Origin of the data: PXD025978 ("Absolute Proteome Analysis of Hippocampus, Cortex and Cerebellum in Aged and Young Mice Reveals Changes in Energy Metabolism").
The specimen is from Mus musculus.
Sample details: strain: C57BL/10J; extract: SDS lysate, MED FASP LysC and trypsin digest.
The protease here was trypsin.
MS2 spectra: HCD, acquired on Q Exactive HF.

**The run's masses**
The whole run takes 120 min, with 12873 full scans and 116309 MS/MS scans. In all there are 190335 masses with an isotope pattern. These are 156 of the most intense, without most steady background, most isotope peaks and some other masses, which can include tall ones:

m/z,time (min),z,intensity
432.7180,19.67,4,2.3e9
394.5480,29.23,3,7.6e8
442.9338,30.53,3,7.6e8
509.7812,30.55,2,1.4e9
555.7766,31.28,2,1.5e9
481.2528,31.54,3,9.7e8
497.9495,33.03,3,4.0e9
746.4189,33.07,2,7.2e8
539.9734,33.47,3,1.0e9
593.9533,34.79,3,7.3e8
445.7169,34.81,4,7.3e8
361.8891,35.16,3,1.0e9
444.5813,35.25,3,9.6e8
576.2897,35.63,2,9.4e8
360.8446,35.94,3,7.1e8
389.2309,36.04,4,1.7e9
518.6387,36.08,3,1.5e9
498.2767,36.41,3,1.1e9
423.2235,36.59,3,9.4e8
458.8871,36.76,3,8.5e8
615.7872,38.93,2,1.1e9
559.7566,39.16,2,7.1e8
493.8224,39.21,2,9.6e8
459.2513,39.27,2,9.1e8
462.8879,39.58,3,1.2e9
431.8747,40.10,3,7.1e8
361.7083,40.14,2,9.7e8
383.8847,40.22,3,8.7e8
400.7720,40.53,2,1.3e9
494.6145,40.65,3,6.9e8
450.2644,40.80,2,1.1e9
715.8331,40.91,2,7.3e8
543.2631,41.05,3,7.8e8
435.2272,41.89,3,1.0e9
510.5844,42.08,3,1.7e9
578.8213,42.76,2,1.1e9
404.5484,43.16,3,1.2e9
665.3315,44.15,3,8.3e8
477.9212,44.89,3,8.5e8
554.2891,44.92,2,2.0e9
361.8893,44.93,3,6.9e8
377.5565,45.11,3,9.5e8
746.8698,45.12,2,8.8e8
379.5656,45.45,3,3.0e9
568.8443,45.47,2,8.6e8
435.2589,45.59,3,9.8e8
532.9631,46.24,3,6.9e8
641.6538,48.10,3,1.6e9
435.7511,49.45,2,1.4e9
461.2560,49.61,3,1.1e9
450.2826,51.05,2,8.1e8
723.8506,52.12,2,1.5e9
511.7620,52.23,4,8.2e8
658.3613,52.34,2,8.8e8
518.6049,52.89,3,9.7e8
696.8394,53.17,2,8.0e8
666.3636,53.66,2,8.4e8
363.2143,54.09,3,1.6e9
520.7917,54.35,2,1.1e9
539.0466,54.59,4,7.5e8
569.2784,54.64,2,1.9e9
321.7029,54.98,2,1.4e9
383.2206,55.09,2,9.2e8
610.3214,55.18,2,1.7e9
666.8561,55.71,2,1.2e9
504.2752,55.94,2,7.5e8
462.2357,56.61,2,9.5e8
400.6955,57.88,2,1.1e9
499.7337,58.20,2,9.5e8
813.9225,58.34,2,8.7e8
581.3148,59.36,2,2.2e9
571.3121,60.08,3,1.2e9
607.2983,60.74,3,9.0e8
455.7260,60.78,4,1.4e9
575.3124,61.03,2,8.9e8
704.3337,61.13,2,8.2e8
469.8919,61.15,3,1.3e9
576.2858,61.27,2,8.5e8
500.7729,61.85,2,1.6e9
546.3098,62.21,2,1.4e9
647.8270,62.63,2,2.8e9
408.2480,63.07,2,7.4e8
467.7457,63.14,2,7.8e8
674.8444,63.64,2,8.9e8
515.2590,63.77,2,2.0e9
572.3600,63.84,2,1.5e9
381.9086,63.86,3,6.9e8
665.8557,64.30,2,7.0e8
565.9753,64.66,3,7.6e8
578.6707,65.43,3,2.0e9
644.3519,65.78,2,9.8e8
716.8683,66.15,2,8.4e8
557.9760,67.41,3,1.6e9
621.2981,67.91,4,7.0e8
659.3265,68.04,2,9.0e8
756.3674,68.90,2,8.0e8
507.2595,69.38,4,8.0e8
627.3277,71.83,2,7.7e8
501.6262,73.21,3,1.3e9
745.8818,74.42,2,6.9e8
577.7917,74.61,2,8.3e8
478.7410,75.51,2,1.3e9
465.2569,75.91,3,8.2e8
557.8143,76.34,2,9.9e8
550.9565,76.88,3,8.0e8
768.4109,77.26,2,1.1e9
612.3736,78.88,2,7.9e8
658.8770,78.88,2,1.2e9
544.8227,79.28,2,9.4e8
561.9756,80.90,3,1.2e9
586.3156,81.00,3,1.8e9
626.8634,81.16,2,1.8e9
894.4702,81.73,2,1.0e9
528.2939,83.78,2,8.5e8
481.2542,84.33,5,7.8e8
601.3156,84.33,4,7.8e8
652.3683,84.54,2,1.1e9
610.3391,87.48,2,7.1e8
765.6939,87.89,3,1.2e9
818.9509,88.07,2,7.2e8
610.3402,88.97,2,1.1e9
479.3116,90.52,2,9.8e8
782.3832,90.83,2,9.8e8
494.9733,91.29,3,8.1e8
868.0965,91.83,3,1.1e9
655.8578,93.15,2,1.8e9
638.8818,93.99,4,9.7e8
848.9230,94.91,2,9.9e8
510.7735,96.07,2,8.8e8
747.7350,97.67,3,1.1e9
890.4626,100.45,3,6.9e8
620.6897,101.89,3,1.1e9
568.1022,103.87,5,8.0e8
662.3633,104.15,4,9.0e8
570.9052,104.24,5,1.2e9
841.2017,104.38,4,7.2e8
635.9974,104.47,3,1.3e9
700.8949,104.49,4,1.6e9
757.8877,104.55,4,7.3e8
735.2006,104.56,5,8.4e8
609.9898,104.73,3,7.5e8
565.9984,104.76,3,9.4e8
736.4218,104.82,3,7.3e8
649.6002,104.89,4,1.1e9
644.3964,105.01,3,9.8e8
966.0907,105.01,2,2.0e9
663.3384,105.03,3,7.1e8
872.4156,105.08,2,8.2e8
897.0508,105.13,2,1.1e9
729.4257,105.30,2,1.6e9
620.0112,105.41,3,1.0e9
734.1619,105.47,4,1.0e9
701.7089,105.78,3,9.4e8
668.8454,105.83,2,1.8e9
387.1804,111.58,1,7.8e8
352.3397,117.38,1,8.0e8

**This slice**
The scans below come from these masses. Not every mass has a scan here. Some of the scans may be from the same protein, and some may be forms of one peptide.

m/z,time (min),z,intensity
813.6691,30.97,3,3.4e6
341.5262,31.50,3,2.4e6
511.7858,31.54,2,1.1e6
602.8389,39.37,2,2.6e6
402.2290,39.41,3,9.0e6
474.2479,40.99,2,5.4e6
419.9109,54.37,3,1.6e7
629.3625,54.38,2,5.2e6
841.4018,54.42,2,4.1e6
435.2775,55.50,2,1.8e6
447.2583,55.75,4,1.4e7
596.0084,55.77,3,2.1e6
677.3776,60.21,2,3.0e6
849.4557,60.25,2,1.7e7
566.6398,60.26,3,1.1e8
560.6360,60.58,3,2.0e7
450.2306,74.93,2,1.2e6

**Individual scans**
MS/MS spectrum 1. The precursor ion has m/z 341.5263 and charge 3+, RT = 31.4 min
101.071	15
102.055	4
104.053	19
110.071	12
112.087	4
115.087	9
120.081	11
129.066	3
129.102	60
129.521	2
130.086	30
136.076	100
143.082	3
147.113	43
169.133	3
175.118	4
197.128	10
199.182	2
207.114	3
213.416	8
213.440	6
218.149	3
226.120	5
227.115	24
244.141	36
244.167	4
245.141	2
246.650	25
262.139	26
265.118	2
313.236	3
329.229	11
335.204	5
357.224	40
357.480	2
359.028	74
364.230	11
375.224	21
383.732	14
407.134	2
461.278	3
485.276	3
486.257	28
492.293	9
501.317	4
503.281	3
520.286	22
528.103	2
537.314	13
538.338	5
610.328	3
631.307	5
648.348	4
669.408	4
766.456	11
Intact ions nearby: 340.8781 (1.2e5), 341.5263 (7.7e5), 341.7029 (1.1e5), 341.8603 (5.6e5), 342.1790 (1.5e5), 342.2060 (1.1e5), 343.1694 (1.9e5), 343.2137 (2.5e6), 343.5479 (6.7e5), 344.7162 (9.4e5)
Best hit: SRLYQLDK [0.99]
Fragment ions: 147.113 = y1, 262.139 = y2, 375.224 = y3, 503.281 = y4, 244.141 = b2, 357.224 = b3, 520.286 = b4, 648.348 = b5, 129.102 = y1-H2O, 130.086 = y1-NH3, 485.276 = y4-H2O, 486.257 = y4-NH3, 227.115 = b2-NH3, 329.229 = a3, 492.293 = a4, 101.071 = immonium Q, 112.087 = immonium R-NH3, 136.076 = immonium Y

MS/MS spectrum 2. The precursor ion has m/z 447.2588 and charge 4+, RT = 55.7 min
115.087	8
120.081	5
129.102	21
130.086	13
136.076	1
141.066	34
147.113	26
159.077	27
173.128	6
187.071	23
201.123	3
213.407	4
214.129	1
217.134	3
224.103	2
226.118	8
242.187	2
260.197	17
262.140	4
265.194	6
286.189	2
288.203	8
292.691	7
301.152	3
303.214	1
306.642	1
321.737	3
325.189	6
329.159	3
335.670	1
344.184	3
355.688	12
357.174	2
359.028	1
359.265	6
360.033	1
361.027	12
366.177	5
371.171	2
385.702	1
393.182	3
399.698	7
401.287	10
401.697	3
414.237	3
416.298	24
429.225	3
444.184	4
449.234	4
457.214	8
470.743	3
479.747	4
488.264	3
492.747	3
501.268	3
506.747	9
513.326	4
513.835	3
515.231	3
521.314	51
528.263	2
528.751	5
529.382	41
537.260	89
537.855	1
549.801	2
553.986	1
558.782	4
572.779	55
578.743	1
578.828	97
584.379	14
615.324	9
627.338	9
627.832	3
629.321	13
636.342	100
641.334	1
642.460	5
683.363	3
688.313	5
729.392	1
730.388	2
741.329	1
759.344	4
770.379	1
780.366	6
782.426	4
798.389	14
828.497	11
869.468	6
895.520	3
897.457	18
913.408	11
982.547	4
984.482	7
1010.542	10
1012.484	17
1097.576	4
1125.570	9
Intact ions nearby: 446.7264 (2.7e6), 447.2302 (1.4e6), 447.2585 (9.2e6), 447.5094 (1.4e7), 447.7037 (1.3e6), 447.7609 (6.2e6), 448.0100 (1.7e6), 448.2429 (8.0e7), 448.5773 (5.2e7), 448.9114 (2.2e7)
Best hit: RGQRPDFTDAIILRK [0.99]
Fragment ions: 147.113 = y1, 303.214 = y2, 416.298 = y3, 529.382 = y4, 265.194 = y4^2+, 642.460 = y5, 321.737 = y5^2+, 214.129 = b2, 355.688 = b6^2+, 429.225 = b7^2+, 479.747 = b8^2+, 537.260 = b9^2+, 572.779 = b10^2+, 629.321 = b11^2+, 129.102 = y1-H2O, 130.086 = y1-NH3, 286.189 = y2-NH3, 470.743 = b8-H2O^2+, 528.751 = b9-NH3^2+, 120.081 = immonium F
Another precursor seems to contribute: ADDGRPFPQVIK, charge 3, m/z 448.24; its peaks: 187.071 = b2, 260.197 = y2, 359.265 = y3, 584.379 = y5, 759.344 = b7, 828.497 = y7

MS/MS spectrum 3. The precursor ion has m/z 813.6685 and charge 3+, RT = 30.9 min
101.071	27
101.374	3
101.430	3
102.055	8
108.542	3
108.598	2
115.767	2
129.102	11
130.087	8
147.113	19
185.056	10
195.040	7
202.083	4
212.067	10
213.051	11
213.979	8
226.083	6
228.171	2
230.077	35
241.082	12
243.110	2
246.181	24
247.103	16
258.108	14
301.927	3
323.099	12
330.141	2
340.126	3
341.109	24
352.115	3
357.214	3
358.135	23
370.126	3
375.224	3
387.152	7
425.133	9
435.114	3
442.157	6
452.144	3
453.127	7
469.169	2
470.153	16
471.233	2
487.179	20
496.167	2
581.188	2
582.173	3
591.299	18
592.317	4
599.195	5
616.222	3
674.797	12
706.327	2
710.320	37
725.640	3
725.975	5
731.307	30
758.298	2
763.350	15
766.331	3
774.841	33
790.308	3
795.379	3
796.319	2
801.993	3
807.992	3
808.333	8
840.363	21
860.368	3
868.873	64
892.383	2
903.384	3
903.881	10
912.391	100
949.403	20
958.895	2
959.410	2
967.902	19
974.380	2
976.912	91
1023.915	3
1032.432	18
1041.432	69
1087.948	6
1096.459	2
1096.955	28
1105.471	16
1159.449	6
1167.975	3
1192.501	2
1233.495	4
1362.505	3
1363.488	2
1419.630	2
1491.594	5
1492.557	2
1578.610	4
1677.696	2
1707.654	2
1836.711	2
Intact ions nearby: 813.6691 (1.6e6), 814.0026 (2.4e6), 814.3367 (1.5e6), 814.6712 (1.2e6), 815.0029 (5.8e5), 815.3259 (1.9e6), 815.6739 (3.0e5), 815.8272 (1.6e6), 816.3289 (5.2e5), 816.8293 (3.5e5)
Best hit: DNQEESGMEARNEGEGDSEEVK [0.99]
Fragment ions: 147.113 = y1, 246.181 = y2, 375.224 = y3, 591.299 = y5, 706.327 = y6, 763.350 = y7, 892.383 = y8, 949.403 = y9, 1192.501 = y11, 674.797 = y12^2+, 1419.630 = y13, 710.320 = y13^2+, 774.841 = y14^2+, 840.363 = y15^2+, 868.873 = y16^2+, 912.391 = y17^2+, 976.912 = y18^2+, 1041.432 = y19^2+, 1105.471 = y20^2+, 230.077 = b2, 358.135 = b3, 487.179 = b4, 616.222 = b5, 129.102 = y1-H2O, 130.087 = y1-NH3, 228.171 = y2-H2O, 357.214 = y3-H2O, 766.331 = y14-NH3^2+, 860.368 = y16-NH3^2+, 903.384 = y17-H2O^2+, 903.881 = y17-NH3^2+, 967.902 = y18-H2O^2+, 1032.432 = y19-H2O^2+, 1096.459 = y20-H2O^2+, 1096.955 = y20-NH3^2+, 212.067 = b2-H2O, 213.051 = b2-NH3, 340.126 = b3-H2O, 341.109 = b3-NH3, 469.169 = b4-H2O, 470.153 = b4-NH3, 599.195 = b5-NH3, 202.083 = a2, 330.141 = a3, 807.992 = precursor-NH3^3+, 243.110 = internal-NQ, 258.108 = internal-QE, 387.152 = internal-QEE, 471.233 = internal-EARN, 101.071 = immonium Q, 102.055 = immonium E

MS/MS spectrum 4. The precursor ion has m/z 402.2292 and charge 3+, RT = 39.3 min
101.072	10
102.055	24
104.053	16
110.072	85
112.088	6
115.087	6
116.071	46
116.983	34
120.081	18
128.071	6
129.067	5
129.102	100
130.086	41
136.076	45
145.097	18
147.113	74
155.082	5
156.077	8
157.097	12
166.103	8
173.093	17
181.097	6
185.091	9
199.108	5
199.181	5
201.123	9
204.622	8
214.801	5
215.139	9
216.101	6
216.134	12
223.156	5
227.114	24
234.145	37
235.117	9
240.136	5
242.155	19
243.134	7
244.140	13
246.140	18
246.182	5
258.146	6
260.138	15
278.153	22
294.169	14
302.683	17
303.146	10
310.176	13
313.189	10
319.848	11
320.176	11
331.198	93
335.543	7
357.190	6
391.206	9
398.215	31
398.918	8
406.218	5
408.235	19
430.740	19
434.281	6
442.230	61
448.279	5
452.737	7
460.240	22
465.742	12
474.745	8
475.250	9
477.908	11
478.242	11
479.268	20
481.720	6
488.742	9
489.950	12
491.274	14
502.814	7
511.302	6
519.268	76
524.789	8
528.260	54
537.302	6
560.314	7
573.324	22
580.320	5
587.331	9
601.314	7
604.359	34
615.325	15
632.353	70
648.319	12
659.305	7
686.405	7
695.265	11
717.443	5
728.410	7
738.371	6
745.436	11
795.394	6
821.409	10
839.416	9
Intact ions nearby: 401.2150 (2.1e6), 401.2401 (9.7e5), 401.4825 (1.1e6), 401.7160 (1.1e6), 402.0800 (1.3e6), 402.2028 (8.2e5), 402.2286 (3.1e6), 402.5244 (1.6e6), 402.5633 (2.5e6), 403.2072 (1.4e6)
Best hit: YRAQLLEPSK [0.99]
Fragment ions: 147.113 = y1, 234.145 = y2, 331.198 = y3, 166.103 = y3^2+, 460.240 = y4, 573.324 = y5, 686.405 = y6, 391.206 = b3, 519.268 = b4, 260.138 = b4^2+, 632.353 = b5, 745.436 = b6, 129.102 = y1-H2O, 130.086 = y1-NH3, 216.134 = y2-H2O, 313.189 = y3-H2O, 157.097 = y3-H2O^2+, 442.230 = y4-H2O, 303.146 = b2-NH3, 615.325 = b5-NH3, 728.410 = b6-NH3, 491.274 = a4, 604.359 = a5, 717.443 = a6, 101.072 = immonium Q, 102.055 = immonium E, 112.088 = immonium R-NH3, 136.076 = immonium Y

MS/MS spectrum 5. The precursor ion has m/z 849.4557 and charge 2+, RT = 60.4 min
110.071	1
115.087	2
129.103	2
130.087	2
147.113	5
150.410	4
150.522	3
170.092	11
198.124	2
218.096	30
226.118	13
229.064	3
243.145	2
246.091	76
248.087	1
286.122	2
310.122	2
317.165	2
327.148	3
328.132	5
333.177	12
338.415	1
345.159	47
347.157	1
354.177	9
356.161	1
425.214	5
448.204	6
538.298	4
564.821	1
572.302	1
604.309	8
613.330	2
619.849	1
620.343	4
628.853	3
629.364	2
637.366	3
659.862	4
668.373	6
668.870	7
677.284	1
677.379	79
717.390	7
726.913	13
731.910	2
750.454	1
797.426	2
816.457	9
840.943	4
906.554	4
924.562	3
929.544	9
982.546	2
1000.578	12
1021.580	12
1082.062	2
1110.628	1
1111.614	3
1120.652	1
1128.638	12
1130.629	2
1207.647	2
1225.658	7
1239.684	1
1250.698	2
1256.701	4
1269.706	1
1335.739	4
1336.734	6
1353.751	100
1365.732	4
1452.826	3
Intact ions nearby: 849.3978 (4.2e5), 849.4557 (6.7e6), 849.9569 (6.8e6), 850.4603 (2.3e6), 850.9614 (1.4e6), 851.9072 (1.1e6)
Best hit: NMVPQQALVIRDGEK [0.99]
Fragment ions: 147.113 = y1, 333.177 = y3, 448.204 = y4, 604.309 = y5, 717.390 = y6, 816.457 = y7, 929.544 = y8, 1000.578 = y9, 1128.638 = y10, 564.821 = y10^2+, 1256.701 = y11, 628.853 = y11^2+, 1353.751 = y12, 677.379 = y12^2+, 1452.826 = y13, 726.913 = y13^2+, 246.091 = b2, 345.159 = b3, 1250.698 = b11, 1365.732 = b12, 129.103 = y1-H2O, 130.087 = y1-NH3, 1110.628 = y10-H2O, 1111.614 = y10-NH3, 619.849 = y11-H2O^2+, 620.343 = y11-NH3^2+, 1335.739 = y12-H2O, 1336.734 = y12-NH3, 668.373 = y12-H2O^2+, 668.870 = y12-NH3^2+, 229.064 = b2-NH3, 327.148 = b3-H2O, 328.132 = b3-NH3, 218.096 = a2, 317.165 = a3, 840.943 = precursor-NH3^2+, 198.124 = internal-PQ-CO, 226.118 = internal-PQ, 354.177 = internal-PQQ, 425.214 = internal-PQQA, 538.298 = internal-PQQAL, 637.366 = internal-PQQALV

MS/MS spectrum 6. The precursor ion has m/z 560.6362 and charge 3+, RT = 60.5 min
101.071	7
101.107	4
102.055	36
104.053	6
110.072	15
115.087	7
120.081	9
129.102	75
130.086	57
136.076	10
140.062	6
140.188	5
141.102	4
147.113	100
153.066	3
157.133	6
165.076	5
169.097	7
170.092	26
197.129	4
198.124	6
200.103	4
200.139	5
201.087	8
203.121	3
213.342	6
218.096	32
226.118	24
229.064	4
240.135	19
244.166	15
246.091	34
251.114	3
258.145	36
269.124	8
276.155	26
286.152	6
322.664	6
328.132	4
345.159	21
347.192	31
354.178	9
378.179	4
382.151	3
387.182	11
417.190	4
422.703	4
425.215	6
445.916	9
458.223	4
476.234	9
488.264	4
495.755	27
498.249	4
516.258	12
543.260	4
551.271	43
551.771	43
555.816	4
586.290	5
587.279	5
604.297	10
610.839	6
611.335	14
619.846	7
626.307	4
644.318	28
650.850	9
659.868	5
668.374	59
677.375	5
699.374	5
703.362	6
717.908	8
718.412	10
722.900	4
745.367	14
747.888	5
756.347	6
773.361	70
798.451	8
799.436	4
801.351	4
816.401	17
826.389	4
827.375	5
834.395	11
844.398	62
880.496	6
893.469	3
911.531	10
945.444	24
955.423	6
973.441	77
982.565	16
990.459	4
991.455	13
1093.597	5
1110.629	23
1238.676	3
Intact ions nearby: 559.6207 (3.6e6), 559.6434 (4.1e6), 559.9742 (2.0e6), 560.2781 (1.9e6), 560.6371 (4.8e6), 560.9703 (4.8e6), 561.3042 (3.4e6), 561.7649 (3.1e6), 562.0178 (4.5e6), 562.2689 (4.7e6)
Best hit: unassigned

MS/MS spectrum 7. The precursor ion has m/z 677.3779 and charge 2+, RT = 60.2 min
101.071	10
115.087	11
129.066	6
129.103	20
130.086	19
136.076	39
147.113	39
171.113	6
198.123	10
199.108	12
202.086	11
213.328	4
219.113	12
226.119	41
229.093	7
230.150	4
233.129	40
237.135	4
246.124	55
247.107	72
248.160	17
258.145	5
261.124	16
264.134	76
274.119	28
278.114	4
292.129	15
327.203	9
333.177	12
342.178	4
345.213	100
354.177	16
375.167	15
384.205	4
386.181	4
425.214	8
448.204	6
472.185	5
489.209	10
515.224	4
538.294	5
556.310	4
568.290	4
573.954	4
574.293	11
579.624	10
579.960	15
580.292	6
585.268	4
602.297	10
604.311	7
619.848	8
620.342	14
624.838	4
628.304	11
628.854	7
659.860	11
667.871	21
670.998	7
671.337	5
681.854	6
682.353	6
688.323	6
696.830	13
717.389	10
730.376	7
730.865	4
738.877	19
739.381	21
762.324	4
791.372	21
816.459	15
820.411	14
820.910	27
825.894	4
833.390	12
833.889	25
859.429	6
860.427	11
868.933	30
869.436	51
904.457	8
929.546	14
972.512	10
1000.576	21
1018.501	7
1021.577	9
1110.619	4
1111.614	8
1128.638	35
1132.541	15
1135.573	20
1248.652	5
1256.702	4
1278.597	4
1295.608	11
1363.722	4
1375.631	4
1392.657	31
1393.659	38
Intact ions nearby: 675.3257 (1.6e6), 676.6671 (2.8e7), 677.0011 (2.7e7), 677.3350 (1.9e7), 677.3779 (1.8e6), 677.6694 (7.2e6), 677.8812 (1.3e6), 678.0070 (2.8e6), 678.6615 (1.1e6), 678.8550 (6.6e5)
Compared with scan 5, the neutral mass is about 344.16 Da lighter. The peaks in common include scan 5's y5, y6, y7, y8, y9, y10, y11 and y11^2+. Shifted by that mass: scan 5's b12 to 1021.577 (b9 here).
Best hit: PQQALVIRDGEK [0.99]
Fragment ions: 147.113 = y1, 333.177 = y3, 448.204 = y4, 604.311 = y5, 717.389 = y6, 816.459 = y7, 929.546 = y8, 1000.576 = y9, 1128.638 = y10, 1256.702 = y11, 628.854 = y11^2+, 226.119 = b2, 354.177 = b3, 425.214 = b4, 538.294 = b5, 1021.577 = b9, 129.103 = y1-H2O, 130.086 = y1-NH3, 258.145 = y2-H2O, 1110.619 = y10-H2O, 1111.614 = y10-NH3, 556.310 = y10-NH3^2+, 619.848 = y11-H2O^2+, 620.342 = b6-NH3, 198.123 = a2, 101.071 = immonium Q

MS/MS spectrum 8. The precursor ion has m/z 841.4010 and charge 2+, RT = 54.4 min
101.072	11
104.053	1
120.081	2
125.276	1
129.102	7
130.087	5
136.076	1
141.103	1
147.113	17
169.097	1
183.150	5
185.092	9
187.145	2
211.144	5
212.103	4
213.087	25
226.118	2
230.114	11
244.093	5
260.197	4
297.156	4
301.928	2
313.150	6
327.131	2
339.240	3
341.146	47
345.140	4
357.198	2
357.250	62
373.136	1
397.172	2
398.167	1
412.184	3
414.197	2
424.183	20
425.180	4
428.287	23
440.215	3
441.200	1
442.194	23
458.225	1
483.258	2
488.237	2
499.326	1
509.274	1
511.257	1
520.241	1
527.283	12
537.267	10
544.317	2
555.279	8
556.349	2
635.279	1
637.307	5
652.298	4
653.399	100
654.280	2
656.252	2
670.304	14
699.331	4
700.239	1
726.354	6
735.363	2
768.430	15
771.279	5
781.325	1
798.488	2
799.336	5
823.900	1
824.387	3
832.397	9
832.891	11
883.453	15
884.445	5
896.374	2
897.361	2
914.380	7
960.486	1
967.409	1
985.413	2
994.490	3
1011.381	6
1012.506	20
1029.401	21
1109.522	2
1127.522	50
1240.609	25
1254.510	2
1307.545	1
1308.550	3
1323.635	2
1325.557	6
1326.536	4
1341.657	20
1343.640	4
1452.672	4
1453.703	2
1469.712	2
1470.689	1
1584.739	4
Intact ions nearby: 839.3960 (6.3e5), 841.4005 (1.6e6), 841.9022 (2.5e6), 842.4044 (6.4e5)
Best hit: PDQTLDEDDPGAAPLK [0.99]
Fragment ions: 147.113 = y1, 260.197 = y2, 357.250 = y3, 428.287 = y4, 499.326 = y5, 556.349 = y6, 653.399 = y7, 768.430 = y8, 883.453 = y9, 1127.522 = y11, 1240.609 = y12, 1341.657 = y13, 1469.712 = y14, 735.363 = y14^2+, 1584.739 = y15, 213.087 = b2, 341.146 = b3, 442.194 = b4, 555.279 = b5, 670.304 = b6, 914.380 = b8, 1029.401 = b9, 1254.510 = b12, 1325.557 = b13, 129.102 = y1-H2O, 130.087 = y1-NH3, 339.240 = y3-H2O, 994.490 = y10-H2O, 1109.522 = y11-H2O, 1323.635 = y13-H2O, 726.354 = y14-H2O^2+, 424.183 = b4-H2O, 537.267 = b5-H2O, 652.298 = b6-H2O, 1307.545 = b13-H2O, 185.092 = a2, 313.150 = a3, 414.197 = a4, 527.283 = a5, 832.397 = precursor-H2O^2+, 832.891 = precursor-NH3^2+, 141.103 = internal-AP-CO, 169.097 = internal-AP, 183.150 = internal-PL-CO, 211.144 = internal-PL, 212.103 = internal-QT-H2O, 226.118 = internal-PGA, 230.114 = internal-QT, 244.093 = internal-DQ, 297.156 = internal-PGAA, 327.131 = internal-DQT-H2O, 345.140 = internal-DQT, 458.225 = internal-DQTL, 101.072 = immonium Q

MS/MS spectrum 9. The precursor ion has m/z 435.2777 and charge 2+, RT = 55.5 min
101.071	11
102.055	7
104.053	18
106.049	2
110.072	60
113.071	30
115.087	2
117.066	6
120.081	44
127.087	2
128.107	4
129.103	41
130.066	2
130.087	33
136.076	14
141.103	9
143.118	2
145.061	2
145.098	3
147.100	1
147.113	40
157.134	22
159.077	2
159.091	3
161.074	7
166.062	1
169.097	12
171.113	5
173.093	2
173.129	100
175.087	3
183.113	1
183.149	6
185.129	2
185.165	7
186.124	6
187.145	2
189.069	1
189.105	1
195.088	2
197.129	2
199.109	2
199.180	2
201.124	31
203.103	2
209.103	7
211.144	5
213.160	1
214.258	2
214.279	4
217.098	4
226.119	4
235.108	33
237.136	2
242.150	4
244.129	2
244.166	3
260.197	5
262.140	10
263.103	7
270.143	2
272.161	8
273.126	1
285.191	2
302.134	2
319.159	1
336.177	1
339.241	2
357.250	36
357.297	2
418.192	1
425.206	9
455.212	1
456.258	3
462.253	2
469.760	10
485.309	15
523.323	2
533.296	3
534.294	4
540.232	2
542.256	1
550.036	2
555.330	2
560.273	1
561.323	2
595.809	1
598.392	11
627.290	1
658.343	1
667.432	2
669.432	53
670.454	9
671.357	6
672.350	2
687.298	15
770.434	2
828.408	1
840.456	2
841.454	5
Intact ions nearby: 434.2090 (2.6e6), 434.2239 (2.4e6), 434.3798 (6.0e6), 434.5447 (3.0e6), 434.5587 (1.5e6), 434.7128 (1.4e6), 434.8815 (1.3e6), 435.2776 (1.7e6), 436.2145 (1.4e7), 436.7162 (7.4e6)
Best hit: TVALGAPLK [0.99]
Fragment ions: 147.113 = y1, 260.197 = y2, 357.250 = y3, 485.309 = y5, 598.392 = y6, 669.432 = y7, 201.124 = b2, 272.161 = b3, 129.103 = y1-H2O, 130.087 = y1-NH3, 339.241 = y3-H2O, 183.113 = b2-H2O, 173.129 = a2, 244.166 = a3, 226.119 = internal-GAP, 242.150 = internal-ALG

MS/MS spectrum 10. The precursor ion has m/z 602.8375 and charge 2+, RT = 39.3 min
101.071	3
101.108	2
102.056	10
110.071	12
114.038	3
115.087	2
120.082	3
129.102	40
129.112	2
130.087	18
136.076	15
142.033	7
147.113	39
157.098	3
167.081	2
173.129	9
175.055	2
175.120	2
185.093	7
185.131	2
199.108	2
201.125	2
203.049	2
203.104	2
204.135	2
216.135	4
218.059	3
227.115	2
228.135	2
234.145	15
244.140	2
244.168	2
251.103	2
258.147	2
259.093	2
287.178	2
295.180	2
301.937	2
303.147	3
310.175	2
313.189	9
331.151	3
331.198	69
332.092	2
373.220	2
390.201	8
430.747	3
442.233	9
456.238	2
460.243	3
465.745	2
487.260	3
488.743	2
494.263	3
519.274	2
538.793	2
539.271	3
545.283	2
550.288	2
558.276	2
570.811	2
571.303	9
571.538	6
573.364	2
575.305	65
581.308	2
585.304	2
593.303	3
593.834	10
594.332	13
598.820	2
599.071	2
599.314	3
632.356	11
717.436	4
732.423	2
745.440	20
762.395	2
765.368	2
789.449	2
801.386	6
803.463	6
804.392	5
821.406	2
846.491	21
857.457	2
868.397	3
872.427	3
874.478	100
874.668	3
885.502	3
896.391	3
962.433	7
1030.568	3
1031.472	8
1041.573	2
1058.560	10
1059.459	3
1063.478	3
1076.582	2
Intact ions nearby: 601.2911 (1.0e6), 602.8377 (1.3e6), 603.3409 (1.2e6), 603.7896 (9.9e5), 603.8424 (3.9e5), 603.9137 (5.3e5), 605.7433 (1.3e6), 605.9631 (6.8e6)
The same neutral mass as scan 4, in a different charge state and at about the same time. The peaks in common include that scan's b4, b5, b6, y1, y2, y3 and y4.
Best hit: YRAQLLEPSK [0.99]
Fragment ions: 147.113 = y1, 234.145 = y2, 331.198 = y3, 460.243 = y4, 885.502 = y8, 519.274 = b4, 632.356 = b5, 745.440 = b6, 373.220 = b6^2+, 874.478 = b7, 1058.560 = b9, 129.102 = y1-H2O, 130.087 = y1-NH3, 216.135 = y2-H2O, 313.189 = y3-H2O, 442.233 = y4-H2O, 303.147 = b2-NH3, 857.457 = b7-NH3, 717.436 = a6, 1030.568 = a9, 593.834 = precursor-H2O^2+, 594.332 = precursor-NH3^2+, 157.098 = internal-PS-CO, 167.081 = internal-PS-H2O, 185.093 = internal-PS, 101.071 = immonium Q, 101.108 = immonium K, 102.056 = immonium E, 129.112 = immonium R, 136.076 = immonium Y

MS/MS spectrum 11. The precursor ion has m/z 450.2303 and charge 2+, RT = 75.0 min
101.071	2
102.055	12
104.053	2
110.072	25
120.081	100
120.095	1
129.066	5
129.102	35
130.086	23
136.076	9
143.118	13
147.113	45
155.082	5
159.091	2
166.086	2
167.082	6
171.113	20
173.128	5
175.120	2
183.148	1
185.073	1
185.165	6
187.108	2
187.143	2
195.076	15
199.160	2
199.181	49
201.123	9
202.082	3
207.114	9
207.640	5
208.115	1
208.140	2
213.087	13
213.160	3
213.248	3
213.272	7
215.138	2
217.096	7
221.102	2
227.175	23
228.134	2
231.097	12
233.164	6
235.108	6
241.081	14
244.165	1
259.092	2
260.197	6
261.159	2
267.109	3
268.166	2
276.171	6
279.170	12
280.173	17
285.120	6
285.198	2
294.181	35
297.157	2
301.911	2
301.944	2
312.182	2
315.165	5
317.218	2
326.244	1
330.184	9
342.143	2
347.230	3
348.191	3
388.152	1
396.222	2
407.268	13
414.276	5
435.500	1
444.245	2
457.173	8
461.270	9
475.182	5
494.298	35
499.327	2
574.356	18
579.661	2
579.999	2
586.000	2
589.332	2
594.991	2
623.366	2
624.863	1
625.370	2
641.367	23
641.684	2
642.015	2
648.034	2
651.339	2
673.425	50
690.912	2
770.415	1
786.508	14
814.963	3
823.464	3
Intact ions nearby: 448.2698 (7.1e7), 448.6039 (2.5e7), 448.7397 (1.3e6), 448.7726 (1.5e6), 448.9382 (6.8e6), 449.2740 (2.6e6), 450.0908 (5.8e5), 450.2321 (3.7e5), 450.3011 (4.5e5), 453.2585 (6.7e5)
Best hit: EEFSLFK [0.99]
Fragment ions: 147.113 = y1, 294.181 = y2, 407.268 = y3, 494.298 = y4, 641.367 = y5, 770.415 = y6, 259.092 = b2, 129.102 = y1-H2O, 130.086 = y1-NH3, 276.171 = y2-H2O, 312.182 = y5-H2O^2+, 241.081 = b2-H2O, 388.152 = b3-H2O, 475.182 = b4-H2O, 102.055 = a1, 231.097 = a2, 330.184 = internal-FSL-H2O, 348.191 = internal-FSL, 120.081 = immonium F

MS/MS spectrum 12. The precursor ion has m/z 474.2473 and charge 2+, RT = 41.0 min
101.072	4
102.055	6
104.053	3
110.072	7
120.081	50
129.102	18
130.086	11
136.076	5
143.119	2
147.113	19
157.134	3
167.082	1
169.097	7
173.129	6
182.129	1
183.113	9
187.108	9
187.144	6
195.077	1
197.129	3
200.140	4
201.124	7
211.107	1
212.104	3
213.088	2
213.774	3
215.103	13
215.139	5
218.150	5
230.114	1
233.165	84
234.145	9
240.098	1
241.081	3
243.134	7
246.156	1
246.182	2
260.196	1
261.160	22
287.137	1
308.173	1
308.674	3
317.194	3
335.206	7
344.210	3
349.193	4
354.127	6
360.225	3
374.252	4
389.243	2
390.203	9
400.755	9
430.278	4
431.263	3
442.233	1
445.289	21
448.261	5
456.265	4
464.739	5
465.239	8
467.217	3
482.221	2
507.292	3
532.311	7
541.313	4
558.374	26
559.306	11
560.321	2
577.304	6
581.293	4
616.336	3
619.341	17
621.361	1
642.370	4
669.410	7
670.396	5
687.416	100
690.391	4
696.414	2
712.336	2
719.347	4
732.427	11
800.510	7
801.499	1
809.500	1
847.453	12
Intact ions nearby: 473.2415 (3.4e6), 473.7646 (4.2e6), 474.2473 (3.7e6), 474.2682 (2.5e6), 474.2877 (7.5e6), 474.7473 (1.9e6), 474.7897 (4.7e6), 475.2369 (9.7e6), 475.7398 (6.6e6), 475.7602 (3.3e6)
Best hit: QEIEVMAK [0.90]
Fragment ions: 147.113 = y1, 218.150 = y2, 349.193 = y3, 448.261 = y4, 577.304 = y5, 690.391 = y6, 129.102 = y1-H2O, 130.086 = y1-NH3, 200.140 = y2-H2O, 201.124 = y2-NH3, 240.098 = b2-H2O, 241.081 = b2-NH3, 482.221 = b4-H2O, 581.293 = b5-H2O, 712.336 = b6-H2O, 101.072 = a1, 230.114 = a2, 465.239 = precursor-H2O^2+, 102.055 = immonium E, 104.053 = immonium M

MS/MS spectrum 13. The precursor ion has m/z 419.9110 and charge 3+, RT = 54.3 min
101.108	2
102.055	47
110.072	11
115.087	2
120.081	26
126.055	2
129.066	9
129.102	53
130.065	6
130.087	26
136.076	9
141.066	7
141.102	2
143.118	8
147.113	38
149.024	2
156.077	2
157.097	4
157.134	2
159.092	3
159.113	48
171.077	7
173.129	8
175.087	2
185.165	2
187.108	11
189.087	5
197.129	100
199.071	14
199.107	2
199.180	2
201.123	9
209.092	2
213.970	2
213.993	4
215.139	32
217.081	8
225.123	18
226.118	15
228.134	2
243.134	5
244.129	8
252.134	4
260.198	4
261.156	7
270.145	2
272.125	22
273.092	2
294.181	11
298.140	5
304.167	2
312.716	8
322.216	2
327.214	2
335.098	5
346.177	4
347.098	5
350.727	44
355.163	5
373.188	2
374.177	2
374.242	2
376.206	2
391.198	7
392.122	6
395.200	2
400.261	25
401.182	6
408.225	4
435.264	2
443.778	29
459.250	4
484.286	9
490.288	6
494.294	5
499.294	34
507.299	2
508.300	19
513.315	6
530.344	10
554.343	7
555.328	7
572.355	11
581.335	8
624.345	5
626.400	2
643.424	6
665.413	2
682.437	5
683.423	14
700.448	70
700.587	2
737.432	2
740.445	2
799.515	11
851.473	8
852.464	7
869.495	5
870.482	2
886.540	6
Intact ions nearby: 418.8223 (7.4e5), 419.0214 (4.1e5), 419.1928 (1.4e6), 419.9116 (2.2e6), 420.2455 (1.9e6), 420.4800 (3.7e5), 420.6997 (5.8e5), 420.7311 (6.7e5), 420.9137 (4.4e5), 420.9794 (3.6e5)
Best hit: ELESVGIRLNK [0.99]
Fragment ions: 147.113 = y1, 261.156 = y2, 374.242 = y3, 530.344 = y4, 643.424 = y5, 322.216 = y5^2+, 700.448 = y6, 350.727 = y6^2+, 799.515 = y7, 400.261 = y7^2+, 886.540 = y8, 443.778 = y8^2+, 508.300 = y9^2+, 243.134 = b2, 129.102 = y1-H2O, 130.087 = y1-NH3, 244.129 = y2-NH3, 513.315 = y4-NH3, 626.400 = y5-NH3, 683.423 = y6-NH3, 435.264 = y8-NH3^2+, 225.123 = b2-H2O, 490.288 = b9-H2O^2+, 102.055 = a1, 215.139 = a2, 157.097 = internal-VG, 159.113 = internal-SV-CO, 187.108 = internal-SV, 189.087 = internal-ES-CO, 199.071 = internal-ES-H2O, 217.081 = internal-ES, 228.134 = internal-LN, 327.214 = internal-GIR, 101.108 = immonium K

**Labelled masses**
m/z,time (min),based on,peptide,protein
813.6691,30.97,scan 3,DNQEESGMEARNEGEGDSEEVK,Zmpste24
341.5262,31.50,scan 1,SRLYQLDK,Zmpste24
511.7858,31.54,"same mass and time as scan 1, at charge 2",SRLYQLDK,Zmpste24
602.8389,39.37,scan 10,YRAQLLEPSK,Drg2
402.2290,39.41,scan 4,YRAQLLEPSK,Drg2
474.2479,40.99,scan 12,QEIEVMAK,Zmpste24
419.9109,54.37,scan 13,ELESVGIRLNK,Drg2
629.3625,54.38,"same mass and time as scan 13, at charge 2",ELESVGIRLNK,Drg2
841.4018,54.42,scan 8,PDQTLDEDDPGAAPLK,Bsg
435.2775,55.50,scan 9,TVALGAPLK,Cnnm3
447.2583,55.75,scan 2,RGQRPDFTDAIILRK,Drg2
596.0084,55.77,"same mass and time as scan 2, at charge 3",RGQRPDFTDAIILRK,Drg2
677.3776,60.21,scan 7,PQQALVIRDGEK,Atp1a4
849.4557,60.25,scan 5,NMVPQQALVIRDGEK,Atp1a4
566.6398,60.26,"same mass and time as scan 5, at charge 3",NMVPQQALVIRDGEK,Atp1a4
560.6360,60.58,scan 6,unassigned,-
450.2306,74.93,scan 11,EEFSLFK,Cnnm3

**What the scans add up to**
- Scans 1, 3 and 12: 3 peptides of CAAX prenyl protease 1 homolog (Zmpste24, Q80W54). These scans cover residues 67-74, 236-243 and 293-314 of its 475 residues.
- Scans 2, 4, 10 and 13: 3 peptides of Developmentally-regulated GTP-binding protein 2 (Drg2, Q9QXB9). These scans cover residues 37-46, 162-172 and 297-311 of its 364 residues.
- Scans 5 and 7: 2 peptides of Sodium/potassium-transporting ATPase subunit alpha-4 (Atp1a4, Q9WV27). These scans cover residues 173-187 of its 1032 residues.
- Scans 9 and 11: 2 peptides of Metal transporter CNNM3 (Cnnm3, Q32NY4). These scans cover residues 471-479 and 482-488 of its 713 residues.